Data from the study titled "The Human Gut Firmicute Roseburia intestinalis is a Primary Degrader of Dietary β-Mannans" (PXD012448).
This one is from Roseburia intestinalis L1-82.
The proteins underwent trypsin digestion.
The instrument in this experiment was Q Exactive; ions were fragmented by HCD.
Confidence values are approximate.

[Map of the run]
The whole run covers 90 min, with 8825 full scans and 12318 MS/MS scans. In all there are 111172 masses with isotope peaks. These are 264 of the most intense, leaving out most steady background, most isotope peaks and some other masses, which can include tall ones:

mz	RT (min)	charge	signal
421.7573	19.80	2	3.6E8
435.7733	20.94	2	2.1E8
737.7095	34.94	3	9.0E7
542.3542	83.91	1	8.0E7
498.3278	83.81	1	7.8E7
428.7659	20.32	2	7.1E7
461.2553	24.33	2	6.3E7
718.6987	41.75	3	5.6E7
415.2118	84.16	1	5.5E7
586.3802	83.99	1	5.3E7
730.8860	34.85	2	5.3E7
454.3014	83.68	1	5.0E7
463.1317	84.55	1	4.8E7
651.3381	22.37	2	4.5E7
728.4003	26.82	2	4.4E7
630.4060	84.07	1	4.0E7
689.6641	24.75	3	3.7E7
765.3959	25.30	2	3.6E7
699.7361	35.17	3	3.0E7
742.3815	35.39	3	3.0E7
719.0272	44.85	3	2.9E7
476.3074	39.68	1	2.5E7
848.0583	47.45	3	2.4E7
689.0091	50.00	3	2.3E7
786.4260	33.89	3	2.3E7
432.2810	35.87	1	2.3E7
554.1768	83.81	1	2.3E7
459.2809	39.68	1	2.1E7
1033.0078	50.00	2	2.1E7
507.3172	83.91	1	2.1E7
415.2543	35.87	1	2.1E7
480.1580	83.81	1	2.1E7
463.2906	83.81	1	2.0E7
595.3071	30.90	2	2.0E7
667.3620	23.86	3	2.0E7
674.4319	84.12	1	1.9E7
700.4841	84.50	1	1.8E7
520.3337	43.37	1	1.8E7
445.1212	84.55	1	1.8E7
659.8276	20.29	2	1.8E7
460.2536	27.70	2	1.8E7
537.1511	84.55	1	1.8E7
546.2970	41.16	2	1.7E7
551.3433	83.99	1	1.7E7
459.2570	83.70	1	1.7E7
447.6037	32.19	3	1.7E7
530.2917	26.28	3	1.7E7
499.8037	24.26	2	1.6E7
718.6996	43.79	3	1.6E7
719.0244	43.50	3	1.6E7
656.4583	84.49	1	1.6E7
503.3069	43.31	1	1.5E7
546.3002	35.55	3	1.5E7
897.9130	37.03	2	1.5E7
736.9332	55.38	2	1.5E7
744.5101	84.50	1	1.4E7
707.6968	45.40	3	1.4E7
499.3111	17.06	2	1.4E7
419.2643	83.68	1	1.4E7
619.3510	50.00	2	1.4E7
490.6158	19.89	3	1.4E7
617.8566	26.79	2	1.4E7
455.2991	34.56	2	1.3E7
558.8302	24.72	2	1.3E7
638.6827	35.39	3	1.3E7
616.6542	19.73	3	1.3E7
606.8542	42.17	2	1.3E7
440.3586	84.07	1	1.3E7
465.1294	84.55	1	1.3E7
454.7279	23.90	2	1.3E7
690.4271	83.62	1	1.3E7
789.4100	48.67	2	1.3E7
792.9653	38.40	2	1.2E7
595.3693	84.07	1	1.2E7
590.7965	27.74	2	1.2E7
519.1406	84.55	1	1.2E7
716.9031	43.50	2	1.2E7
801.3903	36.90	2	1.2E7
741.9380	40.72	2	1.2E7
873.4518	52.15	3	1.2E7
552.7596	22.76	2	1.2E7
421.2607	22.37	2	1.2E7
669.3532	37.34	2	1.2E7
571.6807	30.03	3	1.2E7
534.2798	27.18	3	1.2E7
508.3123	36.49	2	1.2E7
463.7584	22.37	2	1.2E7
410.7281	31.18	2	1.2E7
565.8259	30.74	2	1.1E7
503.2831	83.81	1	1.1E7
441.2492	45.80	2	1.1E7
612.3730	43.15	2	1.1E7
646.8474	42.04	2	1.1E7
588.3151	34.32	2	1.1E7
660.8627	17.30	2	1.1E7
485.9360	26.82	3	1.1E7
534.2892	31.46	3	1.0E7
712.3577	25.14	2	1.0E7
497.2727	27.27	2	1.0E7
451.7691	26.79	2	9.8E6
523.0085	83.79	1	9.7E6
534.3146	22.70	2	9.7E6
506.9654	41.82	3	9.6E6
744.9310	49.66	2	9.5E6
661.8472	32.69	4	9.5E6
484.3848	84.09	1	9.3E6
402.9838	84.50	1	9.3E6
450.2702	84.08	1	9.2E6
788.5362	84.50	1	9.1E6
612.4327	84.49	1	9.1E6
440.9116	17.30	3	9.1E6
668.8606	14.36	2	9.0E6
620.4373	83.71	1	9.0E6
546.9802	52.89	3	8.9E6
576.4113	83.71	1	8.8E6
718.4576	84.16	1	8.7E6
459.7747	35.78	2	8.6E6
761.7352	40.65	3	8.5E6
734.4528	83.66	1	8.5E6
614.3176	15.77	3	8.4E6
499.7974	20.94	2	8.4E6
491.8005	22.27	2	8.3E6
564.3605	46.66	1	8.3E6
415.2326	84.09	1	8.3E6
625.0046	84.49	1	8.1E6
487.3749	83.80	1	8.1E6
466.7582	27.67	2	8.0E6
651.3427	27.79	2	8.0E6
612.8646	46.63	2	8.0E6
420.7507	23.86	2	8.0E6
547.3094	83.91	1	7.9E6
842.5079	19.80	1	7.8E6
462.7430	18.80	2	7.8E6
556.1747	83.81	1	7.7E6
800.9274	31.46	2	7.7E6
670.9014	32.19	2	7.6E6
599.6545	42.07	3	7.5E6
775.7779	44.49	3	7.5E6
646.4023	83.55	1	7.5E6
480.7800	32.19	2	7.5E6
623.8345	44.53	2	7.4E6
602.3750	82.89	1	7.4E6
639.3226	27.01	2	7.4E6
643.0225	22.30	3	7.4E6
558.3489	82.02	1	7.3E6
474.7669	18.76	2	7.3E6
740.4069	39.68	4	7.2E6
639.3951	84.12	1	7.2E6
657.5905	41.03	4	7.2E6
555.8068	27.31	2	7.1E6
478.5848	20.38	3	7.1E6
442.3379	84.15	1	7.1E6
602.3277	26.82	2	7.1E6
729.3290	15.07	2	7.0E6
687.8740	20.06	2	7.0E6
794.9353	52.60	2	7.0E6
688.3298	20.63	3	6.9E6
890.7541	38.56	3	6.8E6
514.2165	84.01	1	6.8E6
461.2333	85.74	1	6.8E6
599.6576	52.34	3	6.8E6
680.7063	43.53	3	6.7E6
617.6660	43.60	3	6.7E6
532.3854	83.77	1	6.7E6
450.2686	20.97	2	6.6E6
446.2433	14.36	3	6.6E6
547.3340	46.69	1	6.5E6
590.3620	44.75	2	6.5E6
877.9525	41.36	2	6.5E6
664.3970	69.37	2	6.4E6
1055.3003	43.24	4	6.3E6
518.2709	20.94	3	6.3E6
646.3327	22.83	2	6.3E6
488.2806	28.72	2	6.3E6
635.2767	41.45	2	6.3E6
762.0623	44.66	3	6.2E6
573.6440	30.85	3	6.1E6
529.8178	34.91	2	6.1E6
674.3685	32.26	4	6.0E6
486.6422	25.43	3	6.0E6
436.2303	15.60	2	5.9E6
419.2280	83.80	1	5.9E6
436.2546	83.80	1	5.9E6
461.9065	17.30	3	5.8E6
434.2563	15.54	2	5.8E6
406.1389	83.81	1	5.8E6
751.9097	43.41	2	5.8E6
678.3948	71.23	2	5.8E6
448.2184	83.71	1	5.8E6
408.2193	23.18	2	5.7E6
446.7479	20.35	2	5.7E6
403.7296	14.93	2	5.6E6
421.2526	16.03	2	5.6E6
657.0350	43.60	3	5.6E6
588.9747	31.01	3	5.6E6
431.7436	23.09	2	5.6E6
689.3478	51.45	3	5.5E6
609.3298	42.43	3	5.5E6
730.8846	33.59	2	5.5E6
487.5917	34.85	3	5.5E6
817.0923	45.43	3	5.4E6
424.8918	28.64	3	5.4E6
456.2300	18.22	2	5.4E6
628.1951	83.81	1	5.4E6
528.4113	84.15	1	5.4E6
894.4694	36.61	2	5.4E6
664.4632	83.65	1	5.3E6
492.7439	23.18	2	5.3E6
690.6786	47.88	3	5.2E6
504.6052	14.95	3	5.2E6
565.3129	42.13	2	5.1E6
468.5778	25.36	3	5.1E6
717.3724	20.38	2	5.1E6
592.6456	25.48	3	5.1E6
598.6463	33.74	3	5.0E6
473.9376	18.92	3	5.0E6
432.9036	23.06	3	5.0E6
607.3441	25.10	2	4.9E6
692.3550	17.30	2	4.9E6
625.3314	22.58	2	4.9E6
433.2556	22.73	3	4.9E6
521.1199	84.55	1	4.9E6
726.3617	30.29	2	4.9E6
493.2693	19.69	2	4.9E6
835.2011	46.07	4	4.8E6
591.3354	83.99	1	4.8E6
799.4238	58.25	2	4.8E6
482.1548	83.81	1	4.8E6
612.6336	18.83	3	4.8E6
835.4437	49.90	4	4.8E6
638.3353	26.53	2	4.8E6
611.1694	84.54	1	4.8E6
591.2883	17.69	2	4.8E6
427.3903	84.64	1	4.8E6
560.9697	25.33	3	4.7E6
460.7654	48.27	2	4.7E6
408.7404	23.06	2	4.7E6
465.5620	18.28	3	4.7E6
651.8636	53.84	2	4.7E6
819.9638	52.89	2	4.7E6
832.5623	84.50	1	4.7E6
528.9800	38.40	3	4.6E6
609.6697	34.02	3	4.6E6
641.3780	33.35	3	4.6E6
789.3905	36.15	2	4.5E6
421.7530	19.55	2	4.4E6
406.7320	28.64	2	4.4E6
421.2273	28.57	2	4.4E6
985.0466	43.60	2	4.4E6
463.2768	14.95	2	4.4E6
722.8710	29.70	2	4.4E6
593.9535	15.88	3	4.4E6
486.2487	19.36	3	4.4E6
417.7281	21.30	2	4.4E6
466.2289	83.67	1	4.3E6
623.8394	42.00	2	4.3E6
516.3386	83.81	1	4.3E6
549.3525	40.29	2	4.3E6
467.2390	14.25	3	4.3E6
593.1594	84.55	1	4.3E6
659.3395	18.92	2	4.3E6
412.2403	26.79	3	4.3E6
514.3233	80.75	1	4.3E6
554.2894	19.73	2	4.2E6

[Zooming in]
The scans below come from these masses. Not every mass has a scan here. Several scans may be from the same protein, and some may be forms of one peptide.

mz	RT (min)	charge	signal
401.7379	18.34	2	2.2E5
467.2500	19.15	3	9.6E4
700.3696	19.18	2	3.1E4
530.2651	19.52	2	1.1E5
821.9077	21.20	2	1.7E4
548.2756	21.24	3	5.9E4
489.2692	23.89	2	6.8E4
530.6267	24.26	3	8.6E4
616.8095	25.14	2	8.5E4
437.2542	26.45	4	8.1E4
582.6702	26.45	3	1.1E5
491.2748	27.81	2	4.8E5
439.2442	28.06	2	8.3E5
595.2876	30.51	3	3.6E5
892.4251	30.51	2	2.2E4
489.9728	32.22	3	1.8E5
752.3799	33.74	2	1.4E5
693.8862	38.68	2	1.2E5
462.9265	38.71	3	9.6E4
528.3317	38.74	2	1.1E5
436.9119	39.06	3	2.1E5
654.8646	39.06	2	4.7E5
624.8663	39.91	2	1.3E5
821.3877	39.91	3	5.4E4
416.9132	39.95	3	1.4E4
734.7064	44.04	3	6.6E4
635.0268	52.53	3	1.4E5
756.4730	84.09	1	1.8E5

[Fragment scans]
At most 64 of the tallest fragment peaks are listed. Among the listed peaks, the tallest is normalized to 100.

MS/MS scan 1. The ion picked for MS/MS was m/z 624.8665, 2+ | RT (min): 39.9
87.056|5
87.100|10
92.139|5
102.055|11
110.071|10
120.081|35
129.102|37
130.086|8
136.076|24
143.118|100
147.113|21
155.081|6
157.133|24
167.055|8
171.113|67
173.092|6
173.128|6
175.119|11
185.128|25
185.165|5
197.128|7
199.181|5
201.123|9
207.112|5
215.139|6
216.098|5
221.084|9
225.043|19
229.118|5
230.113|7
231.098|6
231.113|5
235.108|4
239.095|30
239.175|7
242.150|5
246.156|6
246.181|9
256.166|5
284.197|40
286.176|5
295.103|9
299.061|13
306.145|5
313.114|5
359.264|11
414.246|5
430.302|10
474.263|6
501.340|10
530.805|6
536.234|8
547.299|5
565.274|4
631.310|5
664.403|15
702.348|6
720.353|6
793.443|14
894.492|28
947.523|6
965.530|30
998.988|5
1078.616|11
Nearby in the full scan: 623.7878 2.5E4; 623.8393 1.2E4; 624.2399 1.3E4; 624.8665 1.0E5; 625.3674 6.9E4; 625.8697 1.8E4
Peak assignments:
ion	m/z
y1	147.113
y2	246.181
y3	359.264
y4	430.302
y5	501.340
y6	664.403
y7	793.443
y8	894.492
y9	965.530
y10	1078.616
b2	171.113
b3	284.197
y1-H2O	129.102
y1-NH3	130.086
y9-H2O	947.523
y9-H2O^2	474.263
y10-H2O^2	530.805
a2	143.118
int AT-H2O	155.081
int LA-CO	157.133
int AT	173.092
int LA	185.128
int YA-CO	207.112
int TE	231.098
int YA	235.108
int AAL	256.166
int LAT	286.176
int YAA	306.145
Imm-E	102.055
Imm-Y	136.076
Sequences that fit:
- GILATEYAALVK [almost certain]

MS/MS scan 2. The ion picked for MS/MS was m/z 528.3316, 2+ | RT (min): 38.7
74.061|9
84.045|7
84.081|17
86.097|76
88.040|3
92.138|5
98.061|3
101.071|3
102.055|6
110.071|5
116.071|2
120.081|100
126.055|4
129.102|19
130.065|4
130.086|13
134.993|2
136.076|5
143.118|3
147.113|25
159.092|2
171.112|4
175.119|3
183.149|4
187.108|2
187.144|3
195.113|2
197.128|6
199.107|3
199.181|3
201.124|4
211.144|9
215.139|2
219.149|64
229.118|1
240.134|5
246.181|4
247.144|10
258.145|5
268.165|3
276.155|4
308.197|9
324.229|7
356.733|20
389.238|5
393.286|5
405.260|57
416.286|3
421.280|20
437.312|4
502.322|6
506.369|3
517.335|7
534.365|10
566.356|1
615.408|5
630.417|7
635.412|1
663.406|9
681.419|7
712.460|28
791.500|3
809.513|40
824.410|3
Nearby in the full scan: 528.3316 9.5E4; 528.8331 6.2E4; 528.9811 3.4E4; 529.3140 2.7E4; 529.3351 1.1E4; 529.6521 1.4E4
Peak assignments:
ion	m/z
y1	147.113
y2	276.155
y3	389.238
y4	502.322
y5	615.408
y6	712.460
y6^2	356.733
y7	809.513
y7^2	405.260
b2	247.144
y1-H2O	129.102
y1-NH3	130.086
y2-H2O	258.145
y7-H2O	791.500
a2	219.149
int PL-CO	183.149
int PP	195.113
int VP	197.128
int PL	211.144
int PPL	308.197
int PLI	324.229
int PPLI	421.280
int PLII	437.312
int PPLII	534.365
int PLIIE	566.356
int PPLIIE	663.406
Imm-E-H2O	84.045
Imm-K-NH3	84.081
Imm-L/I	86.097
Imm-E	102.055
Imm-F	120.081
Sequences that fit:
- FVPPLIIEK [almost certain]

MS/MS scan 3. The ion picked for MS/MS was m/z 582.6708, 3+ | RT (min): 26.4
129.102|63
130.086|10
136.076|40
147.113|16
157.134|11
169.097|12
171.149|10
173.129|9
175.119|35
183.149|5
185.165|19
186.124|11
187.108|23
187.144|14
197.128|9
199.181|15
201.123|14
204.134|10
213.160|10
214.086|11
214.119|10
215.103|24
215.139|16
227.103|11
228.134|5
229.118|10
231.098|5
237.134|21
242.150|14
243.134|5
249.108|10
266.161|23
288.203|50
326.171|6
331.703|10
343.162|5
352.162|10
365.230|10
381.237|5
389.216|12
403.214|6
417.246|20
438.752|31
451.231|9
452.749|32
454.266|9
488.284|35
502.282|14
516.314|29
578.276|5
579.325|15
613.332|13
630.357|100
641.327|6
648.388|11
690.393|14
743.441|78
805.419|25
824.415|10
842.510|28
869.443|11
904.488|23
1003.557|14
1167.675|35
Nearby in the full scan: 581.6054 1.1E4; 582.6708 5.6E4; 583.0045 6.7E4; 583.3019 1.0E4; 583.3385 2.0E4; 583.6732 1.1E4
Peak assignments:
ion	m/z
y1	175.119
y2	288.203
y3	417.246
y4	516.314
y5	630.357
y6	743.441
y7	842.510
y10	1167.675
y11^2	648.388
b2	215.103
b4	451.231
b5	579.325
b7	805.419
b7^2	403.214
b8	904.488
b8^2	452.749
b9	1003.557
b9^2	502.282
y5-NH3	613.332
a2	187.108
int VI-CO	185.165
int NV-CO	186.124
int EV-CO	201.123
int VI	213.160
int NV	214.119
int EI-CO	215.139
int PE	227.103
int IN	228.134
int EV	229.118
int VH	237.134
int EI	243.134
int HK	266.161
int PEV	326.171
int NVE	343.162
int DVH	352.162
int VHK	365.230
int KPEV	454.266
Sequences that fit:
- VDVHKPEVVINVEIR [almost certain]

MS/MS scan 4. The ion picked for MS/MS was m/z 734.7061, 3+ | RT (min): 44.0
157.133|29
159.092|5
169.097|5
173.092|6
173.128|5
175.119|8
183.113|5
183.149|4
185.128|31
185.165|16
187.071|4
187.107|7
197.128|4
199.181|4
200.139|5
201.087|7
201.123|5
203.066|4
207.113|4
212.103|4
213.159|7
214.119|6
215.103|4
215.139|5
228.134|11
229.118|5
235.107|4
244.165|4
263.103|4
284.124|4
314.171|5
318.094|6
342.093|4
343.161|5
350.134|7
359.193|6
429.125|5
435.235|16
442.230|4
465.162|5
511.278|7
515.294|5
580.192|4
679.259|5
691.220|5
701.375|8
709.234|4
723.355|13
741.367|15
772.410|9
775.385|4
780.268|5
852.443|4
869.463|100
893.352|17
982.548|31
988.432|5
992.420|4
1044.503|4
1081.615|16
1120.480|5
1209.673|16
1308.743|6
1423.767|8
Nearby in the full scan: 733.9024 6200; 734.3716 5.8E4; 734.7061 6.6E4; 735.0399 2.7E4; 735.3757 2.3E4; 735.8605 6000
Peak assignments:
ion	m/z
y3	359.193
y4	515.294
y5	701.375
y6	772.410
y7	869.463
y7^2	435.235
y8	982.548
y9	1081.615
y10	1209.673
y11	1308.743
y12	1423.767
y18^2	1044.503
b2	185.128
b3	314.171
b8	893.352
b9	992.420
b10	1120.480
y7-NH3	852.443
a2	157.133
int PA	169.097
int AE-CO	173.092
int VL-CO	185.165
int DV-CO	187.107
int VQ-CO	200.139
int AE	201.087
int DS	203.066
int SF-CO	207.113
int VL	213.159
int DV	215.103
int VQ	228.134
int SF	235.107
int FD	263.103
int DDS	318.094
int DVQ	343.161
int DSF	350.134
int DVQV	442.230
int DDSF	465.162
int PAWR	511.278
int PAWRPD	723.355
Imm-W	159.092
Sequences that fit:
- IAEDDSFDVQVLPAWRPDK with an M+1 precursor [almost certain]

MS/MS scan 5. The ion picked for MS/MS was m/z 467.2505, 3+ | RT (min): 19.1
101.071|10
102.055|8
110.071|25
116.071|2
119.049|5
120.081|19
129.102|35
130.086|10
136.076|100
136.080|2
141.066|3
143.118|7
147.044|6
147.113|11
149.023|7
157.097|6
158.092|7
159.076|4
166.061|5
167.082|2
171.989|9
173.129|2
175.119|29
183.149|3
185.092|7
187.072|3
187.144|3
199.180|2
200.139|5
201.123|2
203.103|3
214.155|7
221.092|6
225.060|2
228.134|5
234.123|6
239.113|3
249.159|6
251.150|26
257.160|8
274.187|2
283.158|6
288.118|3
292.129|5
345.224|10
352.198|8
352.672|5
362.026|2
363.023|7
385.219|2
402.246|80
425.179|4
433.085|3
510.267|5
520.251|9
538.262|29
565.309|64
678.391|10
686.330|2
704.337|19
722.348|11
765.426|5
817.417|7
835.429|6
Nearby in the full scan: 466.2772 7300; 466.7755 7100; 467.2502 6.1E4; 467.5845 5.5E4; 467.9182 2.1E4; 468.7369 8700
Peak assignments:
ion	m/z
y1	175.119
y2	274.187
y3	345.224
y4	402.246
y5	565.309
y5^2	283.158
y6	678.391
y7	765.426
b2	251.150
b3	352.198
b5	538.262
b7	722.348
b8	835.429
y1-NH3	158.092
y2-NH3	257.160
y4-NH3	385.219
b5-H2O	520.251
b7-H2O	704.337
b7-H2O^2	352.672
b8-H2O	817.417
a5	510.267
int TG-H2O	141.066
int PS-CO	157.097
int TG	159.076
int PS-H2O	167.082
int SL-CO	173.129
int PS	185.092
int GE	187.072
int SL	201.123
int YG	221.092
int GAV	228.134
int HT	239.113
int TGE	288.118
int YGA	292.129
int HTGE	425.179
Imm-E	102.055
Imm-H	110.071
Imm-Y	136.076
Sequences that fit:
- LHTGEPSLYGAVR [almost certain]

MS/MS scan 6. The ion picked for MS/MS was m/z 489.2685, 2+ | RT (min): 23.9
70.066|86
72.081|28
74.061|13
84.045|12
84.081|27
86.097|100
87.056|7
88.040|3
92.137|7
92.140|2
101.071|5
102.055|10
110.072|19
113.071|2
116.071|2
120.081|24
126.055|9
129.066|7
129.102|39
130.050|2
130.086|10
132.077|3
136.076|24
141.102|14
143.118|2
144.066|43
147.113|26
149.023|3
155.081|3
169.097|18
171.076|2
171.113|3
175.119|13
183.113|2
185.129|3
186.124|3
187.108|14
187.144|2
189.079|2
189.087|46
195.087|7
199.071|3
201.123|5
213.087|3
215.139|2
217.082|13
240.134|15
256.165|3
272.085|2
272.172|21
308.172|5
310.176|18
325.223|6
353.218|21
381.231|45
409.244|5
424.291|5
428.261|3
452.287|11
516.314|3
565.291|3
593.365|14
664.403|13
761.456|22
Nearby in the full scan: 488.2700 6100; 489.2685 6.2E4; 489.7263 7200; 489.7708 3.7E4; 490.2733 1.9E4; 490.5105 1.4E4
Peak assignments:
ion	m/z
y1	147.113
y2	310.176
y3	409.244
y5	593.365
y6	664.403
y7	761.456
y7^2	381.231
b2	217.082
y1-H2O	129.102
y1-NH3	130.086
b2-H2O	199.071
a1	88.040
a2	189.087
int PA-CO	141.102
int PA	169.097
int AL	185.129
int PAA	240.134
int AAL	256.165
int PAAL	353.218
int PAALV	452.287
Imm-P	70.066
Imm-V	72.081
Imm-T	74.061
Imm-K-NH3	84.081
Imm-L/I	86.097
Imm-Y	136.076
Sequences that fit:
- DTPAALVYK [almost certain]

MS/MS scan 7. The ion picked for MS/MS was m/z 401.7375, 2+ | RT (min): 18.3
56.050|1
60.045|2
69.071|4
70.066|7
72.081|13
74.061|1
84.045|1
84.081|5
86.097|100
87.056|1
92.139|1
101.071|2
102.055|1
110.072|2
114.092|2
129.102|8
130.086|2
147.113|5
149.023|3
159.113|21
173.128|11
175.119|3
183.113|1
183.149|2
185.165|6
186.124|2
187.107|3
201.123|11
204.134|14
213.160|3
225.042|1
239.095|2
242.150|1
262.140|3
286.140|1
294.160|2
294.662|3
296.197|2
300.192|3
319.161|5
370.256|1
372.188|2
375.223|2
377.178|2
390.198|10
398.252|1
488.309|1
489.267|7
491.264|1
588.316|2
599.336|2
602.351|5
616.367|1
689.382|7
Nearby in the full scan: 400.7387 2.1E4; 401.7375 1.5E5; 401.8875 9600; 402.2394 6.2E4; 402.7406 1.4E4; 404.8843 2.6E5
Peak assignments:
ion	m/z
y1	147.113
y2	204.134
y3	319.161
y4	390.198
y5	489.267
y6	602.351
y7	689.382
b2	201.123
b6	599.336
y1-H2O	129.102
y1-NH3	130.086
y2-H2O	186.124
y2-NH3	187.107
y4-H2O	372.188
b2-H2O	183.113
b3-H2O	296.197
a2	173.128
int LV-CO	185.165
int LV	213.160
int VAD	286.140
int SLV	300.192
Imm-S	60.045
Imm-V	72.081
Imm-K-NH3	84.081
Imm-L/I	86.097
Sequences that fit:
- ISLVADGK [almost certain]

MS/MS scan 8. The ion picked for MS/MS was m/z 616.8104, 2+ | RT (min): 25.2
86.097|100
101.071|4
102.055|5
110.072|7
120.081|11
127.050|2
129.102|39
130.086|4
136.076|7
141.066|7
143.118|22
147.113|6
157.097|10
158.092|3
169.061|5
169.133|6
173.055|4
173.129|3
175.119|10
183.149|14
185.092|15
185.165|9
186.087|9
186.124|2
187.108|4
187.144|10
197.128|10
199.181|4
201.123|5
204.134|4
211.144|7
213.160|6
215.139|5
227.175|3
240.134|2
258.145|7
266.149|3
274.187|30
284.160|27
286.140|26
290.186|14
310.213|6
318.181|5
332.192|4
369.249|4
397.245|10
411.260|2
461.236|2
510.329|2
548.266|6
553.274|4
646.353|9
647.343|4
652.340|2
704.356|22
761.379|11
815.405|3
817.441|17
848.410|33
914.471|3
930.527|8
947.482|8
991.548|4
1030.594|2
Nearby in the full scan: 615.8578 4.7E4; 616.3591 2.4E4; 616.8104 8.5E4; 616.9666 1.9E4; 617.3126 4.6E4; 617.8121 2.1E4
Peak assignments: -
Sequences that fit: unassigned

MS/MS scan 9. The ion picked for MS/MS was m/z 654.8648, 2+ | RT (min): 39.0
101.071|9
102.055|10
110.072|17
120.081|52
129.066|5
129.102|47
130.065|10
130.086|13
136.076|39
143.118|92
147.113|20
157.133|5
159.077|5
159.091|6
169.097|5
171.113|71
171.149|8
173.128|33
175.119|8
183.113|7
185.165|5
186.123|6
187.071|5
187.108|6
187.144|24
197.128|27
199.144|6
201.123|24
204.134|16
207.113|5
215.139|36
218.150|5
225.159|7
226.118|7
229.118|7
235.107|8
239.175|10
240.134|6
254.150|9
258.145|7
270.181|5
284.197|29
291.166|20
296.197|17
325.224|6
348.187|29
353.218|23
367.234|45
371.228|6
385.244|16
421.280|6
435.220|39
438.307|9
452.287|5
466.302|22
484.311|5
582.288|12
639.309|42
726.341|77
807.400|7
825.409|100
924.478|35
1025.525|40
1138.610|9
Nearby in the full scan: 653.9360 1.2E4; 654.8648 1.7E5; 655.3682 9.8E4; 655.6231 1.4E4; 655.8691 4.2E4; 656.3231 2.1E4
Peak assignments:
ion	m/z
y1	147.113
y2	204.134
y3	291.166
y4	348.187
y5	435.220
y6	582.288
y7	639.309
y8	726.341
y9	825.409
y10	924.478
y11	1025.525
y12	1138.610
b2	171.113
b3	284.197
b4	385.244
b5	484.311
y1-H2O	129.102
y1-NH3	130.086
y2-H2O	186.123
y2-NH3	187.108
y9-H2O	807.400
b4-H2O	367.234
b5-H2O	466.302
a2	143.118
int VV-CO	171.149
int TV-CO	173.128
int TV-H2O	183.113
int LT-CO	187.144
int LT-H2O	197.128
int VV	199.144
int TV	201.123
int FS-CO	207.113
int LT	215.139
int FS	235.107
Imm-F	120.081
Sequences that fit:
- GILTVVSGFSGSGK [almost certain]

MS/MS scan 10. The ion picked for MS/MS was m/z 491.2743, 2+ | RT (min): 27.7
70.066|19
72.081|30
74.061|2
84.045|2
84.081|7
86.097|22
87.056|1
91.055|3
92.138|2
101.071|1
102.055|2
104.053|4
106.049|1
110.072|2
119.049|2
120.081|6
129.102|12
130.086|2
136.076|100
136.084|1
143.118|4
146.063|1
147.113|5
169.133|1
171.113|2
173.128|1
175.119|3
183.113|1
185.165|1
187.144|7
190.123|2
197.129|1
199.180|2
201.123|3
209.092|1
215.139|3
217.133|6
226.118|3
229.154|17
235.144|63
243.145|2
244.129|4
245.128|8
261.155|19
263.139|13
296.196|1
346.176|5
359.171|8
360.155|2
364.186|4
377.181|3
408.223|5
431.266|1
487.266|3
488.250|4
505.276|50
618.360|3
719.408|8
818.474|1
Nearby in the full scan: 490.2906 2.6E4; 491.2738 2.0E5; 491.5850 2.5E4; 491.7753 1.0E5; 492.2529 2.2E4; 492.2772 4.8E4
Peak assignments:
ion	m/z
y1	147.113
y2	261.155
y3	408.223
y4	505.276
y5	618.360
y6	719.408
y7	818.474
b2	263.139
b3	364.186
y1-H2O	129.102
y1-NH3	130.086
y2-H2O	243.145
y2-NH3	244.129
y4-H2O	487.266
y4-NH3	488.250
b2-H2O	245.128
b3-H2O	346.176
a2	235.144
int VT-CO	173.128
int VT-H2O	183.113
int TI-CO	187.144
int TI-H2O	197.129
int VT	201.123
int TI	215.139
int PFN	359.171
Imm-P	70.066
Imm-V	72.081
Imm-T	74.061
Imm-K-NH3	84.081
Imm-L/I	86.097
Imm-N	87.056
Imm-F	120.081
Imm-Y	136.076
Sequences that fit:
- YVTIPFNK [almost certain]

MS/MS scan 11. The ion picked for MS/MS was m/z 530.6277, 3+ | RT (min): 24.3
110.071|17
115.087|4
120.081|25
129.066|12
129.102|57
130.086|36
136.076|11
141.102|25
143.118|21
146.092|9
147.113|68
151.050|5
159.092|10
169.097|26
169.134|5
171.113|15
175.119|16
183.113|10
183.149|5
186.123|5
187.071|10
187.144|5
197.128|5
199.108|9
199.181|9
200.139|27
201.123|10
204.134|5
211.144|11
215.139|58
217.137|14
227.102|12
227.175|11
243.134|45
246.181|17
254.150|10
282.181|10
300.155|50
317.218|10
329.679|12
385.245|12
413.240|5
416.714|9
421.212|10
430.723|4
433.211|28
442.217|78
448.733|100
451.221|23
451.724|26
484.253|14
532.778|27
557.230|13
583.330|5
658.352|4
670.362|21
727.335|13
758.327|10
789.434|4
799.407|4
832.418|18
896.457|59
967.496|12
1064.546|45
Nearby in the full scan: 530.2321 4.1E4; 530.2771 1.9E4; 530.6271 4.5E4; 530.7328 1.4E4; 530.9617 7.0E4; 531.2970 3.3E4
Peak assignments:
ion	m/z
y1	175.119
y5	583.330
y6	670.362
y7	799.407
y8	896.457
y8^2	448.733
y9	967.496
y9^2	484.253
y10	1064.546
y10^2	532.778
b2	243.134
b3	300.155
b4	413.240
a2	215.139
a4	385.245
int LPA	282.181
Imm-H	110.071
Sequences that fit:
- IEGILPAPESSHAIR [almost certain]

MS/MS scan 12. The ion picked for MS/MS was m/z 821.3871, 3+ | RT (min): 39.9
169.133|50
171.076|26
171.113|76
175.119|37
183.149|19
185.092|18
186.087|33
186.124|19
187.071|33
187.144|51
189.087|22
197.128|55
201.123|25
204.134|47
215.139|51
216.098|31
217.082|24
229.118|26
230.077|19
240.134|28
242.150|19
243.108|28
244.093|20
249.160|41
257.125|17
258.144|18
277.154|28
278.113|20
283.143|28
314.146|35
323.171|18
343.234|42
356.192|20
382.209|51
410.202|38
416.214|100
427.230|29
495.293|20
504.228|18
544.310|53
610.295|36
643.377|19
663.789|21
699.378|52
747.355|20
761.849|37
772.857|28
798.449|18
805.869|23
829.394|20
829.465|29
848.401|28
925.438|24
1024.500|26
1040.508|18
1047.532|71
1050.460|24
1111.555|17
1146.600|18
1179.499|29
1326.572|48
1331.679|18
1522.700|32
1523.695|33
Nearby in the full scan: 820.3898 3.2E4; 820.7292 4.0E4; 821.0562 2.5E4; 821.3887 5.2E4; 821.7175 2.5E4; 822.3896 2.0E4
Peak assignments:
ion	m/z
y2	204.134
y4	416.214
y5	544.310
y6	643.377
y7	829.465
y9	1047.532
y10	1146.600
y12	1331.679
b2	171.113
b3	258.144
y2-H2O	186.124
b3-H2O	240.134
int VSMW	504.228
Sequences that fit:
- GLSTNDYSEYNAVSMWVKPDGK with an M+1 precursor [highly likely]

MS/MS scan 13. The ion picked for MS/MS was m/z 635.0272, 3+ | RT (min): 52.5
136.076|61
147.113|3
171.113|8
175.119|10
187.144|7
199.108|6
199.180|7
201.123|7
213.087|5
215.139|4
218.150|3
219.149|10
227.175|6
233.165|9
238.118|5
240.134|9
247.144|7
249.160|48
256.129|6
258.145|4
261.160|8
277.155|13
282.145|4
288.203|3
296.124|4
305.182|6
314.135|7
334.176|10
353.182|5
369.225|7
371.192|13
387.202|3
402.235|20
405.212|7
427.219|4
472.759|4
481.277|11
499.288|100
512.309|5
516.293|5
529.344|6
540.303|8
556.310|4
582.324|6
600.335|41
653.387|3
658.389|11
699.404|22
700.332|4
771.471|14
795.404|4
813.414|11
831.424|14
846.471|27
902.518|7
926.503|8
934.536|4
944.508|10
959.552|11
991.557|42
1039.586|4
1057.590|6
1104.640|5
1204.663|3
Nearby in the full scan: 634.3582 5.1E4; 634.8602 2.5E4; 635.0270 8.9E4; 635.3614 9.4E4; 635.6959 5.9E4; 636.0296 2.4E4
Peak assignments:
ion	m/z
y1	147.113
y2	218.150
y3	305.182
y4	402.235
y5	499.288
y6	600.335
y7	699.404
y8	846.471
y9	959.552
b2	258.145
b3	405.212
b7	831.424
b8	944.508
b8^2	472.759
b9	1057.590
b10	1204.663
y2-NH3	201.123
y5-H2O	481.277
y6-H2O	582.324
b2-H2O	240.134
b3-H2O	387.202
b6-H2O	700.332
b7-H2O	813.414
b8-H2O	926.503
b9-H2O	1039.586
int TP-CO	171.113
int TL-CO	187.144
int TP	199.108
int LL-CO	199.180
int PD	213.087
int TL	215.139
int FV-CO	219.149
int LL	227.175
int LF-CO	233.165
int PSA-H2O	238.118
int FV	247.144
int PSA	256.129
int LF	261.160
int PPS	282.145
int PDT-H2O	296.124
int PDT	314.135
int PPSA	353.182
int PDTL	427.219
int PDTLL	540.303
int PDTLLL	653.387
Sequences that fit:
- EKFPDTLLLFVTPPSAK [almost certain]
Probable second peptide in the scan: YLGYLEQLLR (2+, m/z 634.36): y1 175.119, b2 277.155, y2 288.203, b3 334.176, y4 529.344, y5 658.389, y6 771.471, y7 934.536, y8 991.557, y9 1104.640

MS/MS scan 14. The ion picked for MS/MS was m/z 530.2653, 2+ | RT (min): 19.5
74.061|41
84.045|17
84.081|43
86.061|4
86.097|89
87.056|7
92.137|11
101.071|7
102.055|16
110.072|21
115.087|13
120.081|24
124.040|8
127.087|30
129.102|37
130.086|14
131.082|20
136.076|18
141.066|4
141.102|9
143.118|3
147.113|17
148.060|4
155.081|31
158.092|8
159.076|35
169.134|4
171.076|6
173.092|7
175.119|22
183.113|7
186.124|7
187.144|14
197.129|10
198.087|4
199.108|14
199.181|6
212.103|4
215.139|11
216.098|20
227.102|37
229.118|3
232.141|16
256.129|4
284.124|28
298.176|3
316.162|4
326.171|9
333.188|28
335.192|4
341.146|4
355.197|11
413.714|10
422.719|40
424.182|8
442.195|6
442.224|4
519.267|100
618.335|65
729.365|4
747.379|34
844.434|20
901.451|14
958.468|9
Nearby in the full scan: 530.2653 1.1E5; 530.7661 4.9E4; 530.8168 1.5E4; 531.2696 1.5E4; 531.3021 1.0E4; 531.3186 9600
Peak assignments:
ion	m/z
y1	175.119
y2	232.141
y3	333.188
y4	519.267
y5	618.335
y6	747.379
y7	844.434
y7^2	422.719
y8	901.451
y9	958.468
b2	159.076
b3	216.098
b5	442.195
y1-NH3	158.092
y3-NH3	316.162
y6-H2O	729.365
y7-H2O^2	413.714
y8-H2O^2	442.224
b2-H2O	141.066
b3-H2O	198.087
b5-H2O	424.182
a1	74.061
a2	131.082
int GP-CO	127.087
int GP	155.081
int PE-CO	199.108
int GGP	212.103
int PE	227.102
int EV	229.118
int GPE	284.124
int PEV	326.171
int GGPE	341.146
Imm-E-H2O	84.045
Imm-E	102.055
Sequences that fit:
- TGGPEVWTGR [almost certain]

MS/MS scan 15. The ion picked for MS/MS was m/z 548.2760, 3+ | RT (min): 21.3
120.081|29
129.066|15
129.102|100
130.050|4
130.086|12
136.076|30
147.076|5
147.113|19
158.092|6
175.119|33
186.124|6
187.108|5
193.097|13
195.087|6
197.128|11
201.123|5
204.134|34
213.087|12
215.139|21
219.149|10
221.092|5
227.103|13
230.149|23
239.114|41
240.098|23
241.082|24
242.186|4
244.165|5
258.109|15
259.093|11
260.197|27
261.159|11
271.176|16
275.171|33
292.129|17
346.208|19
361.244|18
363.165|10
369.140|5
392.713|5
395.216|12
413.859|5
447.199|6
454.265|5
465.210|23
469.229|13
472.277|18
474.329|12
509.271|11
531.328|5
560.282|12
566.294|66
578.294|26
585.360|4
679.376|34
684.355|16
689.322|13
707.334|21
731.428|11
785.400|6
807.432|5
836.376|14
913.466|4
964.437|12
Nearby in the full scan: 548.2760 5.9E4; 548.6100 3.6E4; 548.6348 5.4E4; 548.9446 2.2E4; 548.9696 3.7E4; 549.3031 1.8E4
Peak assignments:
ion	m/z
y1	147.113
y2	204.134
y3	275.171
y4	346.208
y5	509.271
y6	566.294
y7	679.376
y8	807.432
b2	239.114
b4	465.210
b5	578.294
b6	707.334
b7	836.376
b8	964.437
y1-H2O	129.102
y1-NH3	130.086
y2-H2O	186.124
y2-NH3	187.108
b4-H2O	447.199
b5-H2O	560.282
b6-H2O	689.322
int AG	129.066
int GY-CO	193.097
int GY	221.092
int PE	227.103
int EQ-H2O	240.098
int EE-H2O	241.082
int EQ	258.109
int EE	259.093
int GYA	292.129
int GYAA	363.165
int PEIE	469.229
Imm-Y	136.076
Sequences that fit:
- HTPEIEEQLGYAAGK [almost certain]

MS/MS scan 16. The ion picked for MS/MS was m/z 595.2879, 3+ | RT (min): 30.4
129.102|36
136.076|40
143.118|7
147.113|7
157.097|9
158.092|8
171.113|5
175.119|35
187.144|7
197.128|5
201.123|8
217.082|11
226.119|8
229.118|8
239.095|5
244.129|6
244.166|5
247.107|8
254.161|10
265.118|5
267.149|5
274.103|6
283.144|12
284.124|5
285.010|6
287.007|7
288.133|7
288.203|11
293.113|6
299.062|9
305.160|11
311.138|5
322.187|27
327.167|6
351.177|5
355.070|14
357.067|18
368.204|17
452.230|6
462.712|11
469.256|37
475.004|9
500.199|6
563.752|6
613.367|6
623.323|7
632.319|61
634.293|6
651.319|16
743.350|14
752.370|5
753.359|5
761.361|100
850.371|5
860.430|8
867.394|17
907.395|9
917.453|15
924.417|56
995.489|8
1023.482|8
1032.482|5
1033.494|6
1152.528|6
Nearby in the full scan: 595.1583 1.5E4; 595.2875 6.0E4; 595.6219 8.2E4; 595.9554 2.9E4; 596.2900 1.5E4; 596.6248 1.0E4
Peak assignments:
ion	m/z
y1	175.119
y2	322.187
y3	469.256
y4	632.319
y5	761.361
y6	860.430
y7	917.453
y8	1032.482
b3	368.204
b6	651.319
b7	752.370
b8	867.394
b9	924.417
b9^2	462.712
b10	1023.482
b11	1152.528
y1-NH3	158.092
y2-NH3	305.160
y3-NH3	452.230
y5-H2O	743.350
b3-NH3	351.177
b6-NH3	634.293
b8-NH3	850.371
b9-NH3	907.395
a6	623.323
a10	995.489
int GV-CO	129.102
int GV	157.097
int VE-CO	201.123
int TD	217.082
int VE	229.118
int PR	254.161
int EY-CO	265.118
int TDG	274.103
int YF-CO	283.144
int PGE	284.124
int EY	293.113
int YF	311.138
int PGETD	500.199
Imm-Y	136.076
y8 13C	1033.494
Sequences that fit:
- NPRPGETDGVEYFFR [almost certain]

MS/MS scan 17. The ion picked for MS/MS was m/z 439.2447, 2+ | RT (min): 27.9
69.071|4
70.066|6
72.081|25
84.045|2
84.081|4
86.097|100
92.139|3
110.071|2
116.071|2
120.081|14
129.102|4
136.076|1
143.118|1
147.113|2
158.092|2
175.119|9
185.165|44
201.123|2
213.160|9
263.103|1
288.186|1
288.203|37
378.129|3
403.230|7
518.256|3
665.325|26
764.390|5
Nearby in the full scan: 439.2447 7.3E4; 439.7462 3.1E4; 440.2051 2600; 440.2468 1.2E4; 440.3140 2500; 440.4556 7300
Peak assignments:
ion	m/z
y1	175.119
y2	288.203
y3	403.230
y4	518.256
y5	665.325
y6	764.390
b2	213.160
y1-NH3	158.092
a2	185.165
int FD	263.103
int FDD	378.129
Imm-V	72.081
Imm-L/I	86.097
Imm-F	120.081
Sequences that fit:
- IVFDDIR [almost certain]

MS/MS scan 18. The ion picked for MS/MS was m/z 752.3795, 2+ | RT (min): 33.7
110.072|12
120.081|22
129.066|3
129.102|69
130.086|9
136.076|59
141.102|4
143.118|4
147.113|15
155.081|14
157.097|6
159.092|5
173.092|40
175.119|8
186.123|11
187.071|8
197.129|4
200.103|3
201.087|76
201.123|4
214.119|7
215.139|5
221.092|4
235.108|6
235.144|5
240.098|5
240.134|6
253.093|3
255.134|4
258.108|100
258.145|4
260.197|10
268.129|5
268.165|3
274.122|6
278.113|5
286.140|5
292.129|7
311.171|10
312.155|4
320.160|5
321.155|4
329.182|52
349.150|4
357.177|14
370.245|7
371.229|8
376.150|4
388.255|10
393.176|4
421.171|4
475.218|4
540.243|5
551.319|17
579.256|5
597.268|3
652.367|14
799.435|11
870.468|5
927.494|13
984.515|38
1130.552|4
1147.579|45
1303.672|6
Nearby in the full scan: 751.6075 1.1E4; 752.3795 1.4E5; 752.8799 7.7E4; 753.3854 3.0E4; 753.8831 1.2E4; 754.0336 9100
Peak assignments:
ion	m/z
y1	147.113
y2	260.197
y3	388.255
y4	551.319
y5	652.367
y6	799.435
y7	870.468
y8	927.494
y9	984.515
y10	1147.579
y12	1303.672
b2	201.087
b3	258.108
b4	357.177
y1-H2O	129.102
y1-NH3	130.086
y3-H2O	370.245
y3-NH3	371.229
y10-NH3	1130.552
b3-H2O	240.098
a2	173.092
a4	329.182
int GA	129.066
int GV	157.097
int EG	187.071
int YG	221.092
int EGV-H2O	268.129
int YGG	278.113
int EGV	286.140
int YQ	292.129
int GVY	320.160
int YGGA	349.150
int TYQ	393.176
int FTYQ	540.243
Imm-F	120.081
Imm-Y	136.076
Sequences that fit:
- AEGVYGGAFTYQLK [almost certain]

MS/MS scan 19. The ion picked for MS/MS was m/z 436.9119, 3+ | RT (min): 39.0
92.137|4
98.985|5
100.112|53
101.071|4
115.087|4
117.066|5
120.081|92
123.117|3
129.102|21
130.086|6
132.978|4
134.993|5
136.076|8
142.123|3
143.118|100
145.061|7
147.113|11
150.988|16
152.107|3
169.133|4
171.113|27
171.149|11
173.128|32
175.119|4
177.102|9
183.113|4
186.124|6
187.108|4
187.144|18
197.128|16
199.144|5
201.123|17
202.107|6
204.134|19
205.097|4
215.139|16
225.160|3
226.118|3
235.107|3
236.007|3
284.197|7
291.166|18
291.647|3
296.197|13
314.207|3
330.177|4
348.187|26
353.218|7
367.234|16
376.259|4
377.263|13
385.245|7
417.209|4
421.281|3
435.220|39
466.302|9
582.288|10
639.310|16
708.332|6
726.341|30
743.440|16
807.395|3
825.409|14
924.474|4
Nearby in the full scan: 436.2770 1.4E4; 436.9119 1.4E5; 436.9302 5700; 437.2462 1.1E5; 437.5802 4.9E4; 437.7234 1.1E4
The same neutral mass as scan 9, at another charge and at about the same time. Recurring here: scan 9's y3, y4, y5, y6, y7, y8, y9 and y10.
Peak assignments:
ion	m/z
y1	147.113
y2	204.134
y3	291.166
y4	348.187
y5	435.220
y6	582.288
y6^2	291.647
y7	639.310
y8	726.341
y9	825.409
y10	924.474
b2	171.113
b3	284.197
b4	385.245
y1-H2O	129.102
y1-NH3	130.086
y2-H2O	186.124
y2-NH3	187.108
y4-H2O	330.177
y5-H2O	417.209
y8-H2O	708.332
y9-H2O	807.395
b4-H2O	367.234
b5-H2O	466.302
a2	143.118
int SG-CO	117.066
int SG	145.061
int VV-CO	171.149
int TV-CO	173.128
int GF-CO	177.102
int TV-H2O	183.113
int LT-CO	187.144
int LT-H2O	197.128
int VV	199.144
int TV	201.123
int GF	205.097
int LT	215.139
int FS	235.107
int LTV-H2O	296.197
int LTV	314.207
Imm-F	120.081
Sequences that fit:
- GILTVVSGFSGSGK [almost certain]

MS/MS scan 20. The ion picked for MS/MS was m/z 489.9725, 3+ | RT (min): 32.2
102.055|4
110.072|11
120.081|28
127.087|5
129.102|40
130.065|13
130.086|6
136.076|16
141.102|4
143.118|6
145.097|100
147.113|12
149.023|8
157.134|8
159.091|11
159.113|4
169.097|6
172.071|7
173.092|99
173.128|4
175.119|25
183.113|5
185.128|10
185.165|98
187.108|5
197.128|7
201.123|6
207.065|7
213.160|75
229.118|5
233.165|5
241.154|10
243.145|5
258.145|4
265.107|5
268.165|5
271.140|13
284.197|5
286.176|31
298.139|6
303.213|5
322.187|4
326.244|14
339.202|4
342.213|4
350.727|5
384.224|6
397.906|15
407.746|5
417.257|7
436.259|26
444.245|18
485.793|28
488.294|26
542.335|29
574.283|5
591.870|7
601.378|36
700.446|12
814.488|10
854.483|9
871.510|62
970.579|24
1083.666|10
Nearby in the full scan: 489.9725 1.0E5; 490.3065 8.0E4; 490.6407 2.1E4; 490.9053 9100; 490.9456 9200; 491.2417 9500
Peak assignments:
ion	m/z
y1	175.119
y2	303.213
y3	417.257
y4	488.294
y5	601.378
y6	700.446
y6^2	350.727
y7	814.488
y7^2	407.746
y8	871.510
y8^2	436.259
y9	970.579
y9^2	485.793
y10	1083.666
y10^2	542.335
y11^2	591.870
b2	173.092
b3	286.176
y6-NH3^2	342.213
y8-NH3	854.483
b3-H2O	268.165
a2	145.097
int AL-CO	157.134
int GN	172.071
int AL	185.128
int LV-CO	185.165
int LV	213.160
int NK	243.145
int VGN	271.140
int ALV	284.197
int LVL	326.244
int LVGN	384.224
Sequences that fit:
- TALVLVGNVLANKR [almost certain]

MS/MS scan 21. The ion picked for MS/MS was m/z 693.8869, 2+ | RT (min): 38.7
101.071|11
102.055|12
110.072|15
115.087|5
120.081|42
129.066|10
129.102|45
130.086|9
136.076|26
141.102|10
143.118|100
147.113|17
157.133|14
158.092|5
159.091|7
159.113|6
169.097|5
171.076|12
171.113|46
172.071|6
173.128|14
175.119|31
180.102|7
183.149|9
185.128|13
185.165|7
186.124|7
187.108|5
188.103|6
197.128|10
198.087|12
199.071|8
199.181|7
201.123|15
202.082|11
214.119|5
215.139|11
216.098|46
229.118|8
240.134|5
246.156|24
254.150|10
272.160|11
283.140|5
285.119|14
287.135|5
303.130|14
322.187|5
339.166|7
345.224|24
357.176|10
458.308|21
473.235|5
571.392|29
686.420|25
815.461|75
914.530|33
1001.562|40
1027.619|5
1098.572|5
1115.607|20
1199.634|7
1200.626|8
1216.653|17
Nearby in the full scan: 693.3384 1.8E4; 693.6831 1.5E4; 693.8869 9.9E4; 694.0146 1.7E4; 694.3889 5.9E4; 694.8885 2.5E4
Peak assignments:
ion	m/z
y1	175.119
y2	246.156
y3	345.224
y4	458.308
y5	571.392
y6	686.420
y7	815.461
y8	914.530
y9	1001.562
y10	1115.607
y11	1216.653
b2	171.113
b3	272.160
b5	473.235
y1-NH3	158.092
y10-NH3	1098.572
y11-NH3	1199.634
b3-H2O	254.150
a2	143.118
int SV-CO	159.113
int SV-H2O	169.097
int SV	187.108
int TN-CO	188.103
int IT-H2O	197.128
int TN-H2O	198.087
int VE-CO	201.123
int NS	202.082
int IT	215.139
int TN	216.098
int VE	229.118
int TNS-H2O	285.119
int TNS	303.130
Imm-E	102.055
Sequences that fit:
- GITNSVEDIIVAR [almost certain]

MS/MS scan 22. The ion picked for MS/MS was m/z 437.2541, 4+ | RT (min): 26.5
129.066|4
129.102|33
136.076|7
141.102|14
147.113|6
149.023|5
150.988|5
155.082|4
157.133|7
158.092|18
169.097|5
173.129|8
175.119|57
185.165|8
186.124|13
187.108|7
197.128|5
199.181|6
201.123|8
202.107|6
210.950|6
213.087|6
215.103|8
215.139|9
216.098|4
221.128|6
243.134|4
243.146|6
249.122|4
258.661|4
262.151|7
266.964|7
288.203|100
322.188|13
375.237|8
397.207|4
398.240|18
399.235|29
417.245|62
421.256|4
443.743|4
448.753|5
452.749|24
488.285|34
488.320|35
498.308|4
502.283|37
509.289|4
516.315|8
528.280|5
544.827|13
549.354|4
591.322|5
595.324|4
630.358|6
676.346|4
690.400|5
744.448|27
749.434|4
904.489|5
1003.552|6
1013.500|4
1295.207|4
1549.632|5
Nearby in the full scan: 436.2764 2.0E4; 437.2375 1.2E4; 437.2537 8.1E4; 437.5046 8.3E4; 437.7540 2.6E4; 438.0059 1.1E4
Same neutral mass as scan 3, in a different charge state and at about the same time. Shared peaks include that scan's b8^2, b9, b9^2, y1, y2, y3, y4 and y5.
Peak assignments:
ion	m/z
y1	175.119
y2	288.203
y3	417.245
y4	516.315
y4^2	258.661
y5	630.358
b2	215.103
b8	904.489
b8^2	452.749
b9	1003.552
b9^2	502.283
y1-NH3	158.092
y3-H2O	399.235
y4-H2O	498.308
b8-H2O^2	443.743
a2	187.108
int EI-CO	215.139
int EI	243.134
Sequences that fit:
- VDVHKPEVVINVEIR [almost certain]

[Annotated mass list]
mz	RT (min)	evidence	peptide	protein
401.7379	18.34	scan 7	ISLVADGK	Fibronectin type III domain protein (C7GCP5)
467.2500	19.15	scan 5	LHTGEPSLYGAVR	cobM
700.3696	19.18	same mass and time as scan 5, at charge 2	LHTGEPSLYGAVR	cobM
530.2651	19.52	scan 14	TGGPEVWTGR	Fibronectin type III domain protein (C7GCP5)
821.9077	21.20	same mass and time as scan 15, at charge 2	HTPEIEEQLGYAAGK	argC
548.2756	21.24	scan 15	HTPEIEEQLGYAAGK	argC
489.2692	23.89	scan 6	DTPAALVYK	cobM
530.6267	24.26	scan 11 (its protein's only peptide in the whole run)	IEGILPAPESSHAIR	Tryptophan synthase beta chain (C7G9Y7) (rests on one peptide)
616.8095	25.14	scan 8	unknown	-
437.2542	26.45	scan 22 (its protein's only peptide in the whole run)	VDVHKPEVVINVEIR	thiI (rests on one peptide)
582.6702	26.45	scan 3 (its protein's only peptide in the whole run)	VDVHKPEVVINVEIR	thiI (rests on one peptide)
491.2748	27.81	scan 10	YVTIPFNK	Fibronectin type III domain protein (C7GCP5)
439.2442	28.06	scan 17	IVFDDIR	Fibronectin type III domain protein (C7GCP5)
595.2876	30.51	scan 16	NPRPGETDGVEYFFR	gmk
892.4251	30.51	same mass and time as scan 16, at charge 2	NPRPGETDGVEYFFR	gmk
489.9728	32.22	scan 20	TALVLVGNVLANKR	cobM
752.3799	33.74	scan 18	AEGVYGGAFTYQLK	Fibronectin type III domain protein (C7GCP5)
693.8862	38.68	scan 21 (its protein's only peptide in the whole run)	GITNSVEDIIVAR	pyrC (rests on one peptide)
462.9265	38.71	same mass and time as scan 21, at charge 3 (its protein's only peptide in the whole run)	GITNSVEDIIVAR	pyrC (rests on one peptide)
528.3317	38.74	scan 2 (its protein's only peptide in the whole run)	FVPPLIIEK	argD (rests on one peptide)
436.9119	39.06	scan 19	GILTVVSGFSGSGK	gmk
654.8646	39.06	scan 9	GILTVVSGFSGSGK	gmk
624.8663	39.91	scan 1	GILATEYAALVK	argC
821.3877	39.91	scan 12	GLSTNDYSEYNAVSMWVKPDGK with an M+1 precursor	Fibronectin type III domain protein (C7GCP5)
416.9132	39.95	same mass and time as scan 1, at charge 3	GILATEYAALVK	argC
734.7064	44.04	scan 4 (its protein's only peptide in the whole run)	IAEDDSFDVQVLPAWRPDK with an M+1 precursor	uxaC (rests on one peptide)
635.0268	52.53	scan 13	EKFPDTLLLFVTPPSAK	gmk
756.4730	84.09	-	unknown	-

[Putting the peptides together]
- Scans 1 and 15: 2 peptides of N-acetyl-gamma-glutamyl-phosphate reductase (argC, C7GEI3). These scans cover residues 214-228 and 244-255 of its 354 residues.
- Scans 5, 6 and 20: 3 peptides of Precorrin-4 C(11)-methyltransferase (cobM, C7GA35). These scans cover residues 78-90, 183-191 and 219-232 of its 252 residues.
- Scans 7, 10, 12, 14, 17 and 18: 6 peptides of Fibronectin type III domain protein (ROSINTL182_07683, C7GCP5). These scans cover residues 869-876, 935-958, 961-982, 1012-1019 and 1056-1062 of its 1320 residues.
- Scans 9, 13, 16 and 19: 3 peptides of Guanylate kinase (gmk, C7G7Q0). These scans cover residues 8-21, 46-60 and 116-132 of its 212 residues.